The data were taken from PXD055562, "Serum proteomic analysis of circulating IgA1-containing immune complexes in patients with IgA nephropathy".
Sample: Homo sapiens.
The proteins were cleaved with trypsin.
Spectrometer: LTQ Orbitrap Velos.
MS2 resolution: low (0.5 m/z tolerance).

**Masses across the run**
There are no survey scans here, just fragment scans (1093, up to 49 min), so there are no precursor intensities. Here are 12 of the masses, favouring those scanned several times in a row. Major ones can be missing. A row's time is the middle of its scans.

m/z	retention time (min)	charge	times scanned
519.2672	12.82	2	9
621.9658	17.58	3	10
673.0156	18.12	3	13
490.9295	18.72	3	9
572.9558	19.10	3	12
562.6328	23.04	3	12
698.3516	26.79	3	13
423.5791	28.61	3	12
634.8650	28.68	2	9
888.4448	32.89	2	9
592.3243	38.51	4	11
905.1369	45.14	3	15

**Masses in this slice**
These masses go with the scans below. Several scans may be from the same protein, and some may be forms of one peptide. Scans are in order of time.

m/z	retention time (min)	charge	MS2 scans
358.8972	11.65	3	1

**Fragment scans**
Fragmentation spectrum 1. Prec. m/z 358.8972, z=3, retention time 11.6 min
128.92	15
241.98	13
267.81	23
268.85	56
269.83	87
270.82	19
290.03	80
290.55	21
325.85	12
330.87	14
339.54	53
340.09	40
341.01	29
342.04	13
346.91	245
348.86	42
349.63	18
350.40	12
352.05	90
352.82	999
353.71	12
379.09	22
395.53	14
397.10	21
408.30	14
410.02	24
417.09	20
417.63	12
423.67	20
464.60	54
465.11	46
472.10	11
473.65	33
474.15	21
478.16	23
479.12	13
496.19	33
Putative peptide: LKHSLVLHK (90%)
Labelled peaks: 290.03 (b5 2+) | 348.86 (y6 2+) | 352.82 (precursor-H2O 3+) | 397.10 (y3) | 417.09 (y7 2+) | 496.19 (y4)

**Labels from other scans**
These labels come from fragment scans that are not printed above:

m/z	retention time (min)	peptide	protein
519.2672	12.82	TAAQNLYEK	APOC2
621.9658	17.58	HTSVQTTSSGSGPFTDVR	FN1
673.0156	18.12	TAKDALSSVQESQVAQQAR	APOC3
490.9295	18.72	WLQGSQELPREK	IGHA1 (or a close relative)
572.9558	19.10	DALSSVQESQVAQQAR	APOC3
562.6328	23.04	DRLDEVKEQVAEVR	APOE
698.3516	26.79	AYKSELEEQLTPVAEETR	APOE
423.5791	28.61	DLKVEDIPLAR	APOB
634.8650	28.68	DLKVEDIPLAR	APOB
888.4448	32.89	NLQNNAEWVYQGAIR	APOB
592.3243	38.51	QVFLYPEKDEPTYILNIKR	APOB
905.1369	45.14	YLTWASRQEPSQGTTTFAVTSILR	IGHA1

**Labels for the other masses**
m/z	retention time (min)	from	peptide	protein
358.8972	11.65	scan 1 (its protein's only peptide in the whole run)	LKHSLVLHK	F5 (rests on one peptide)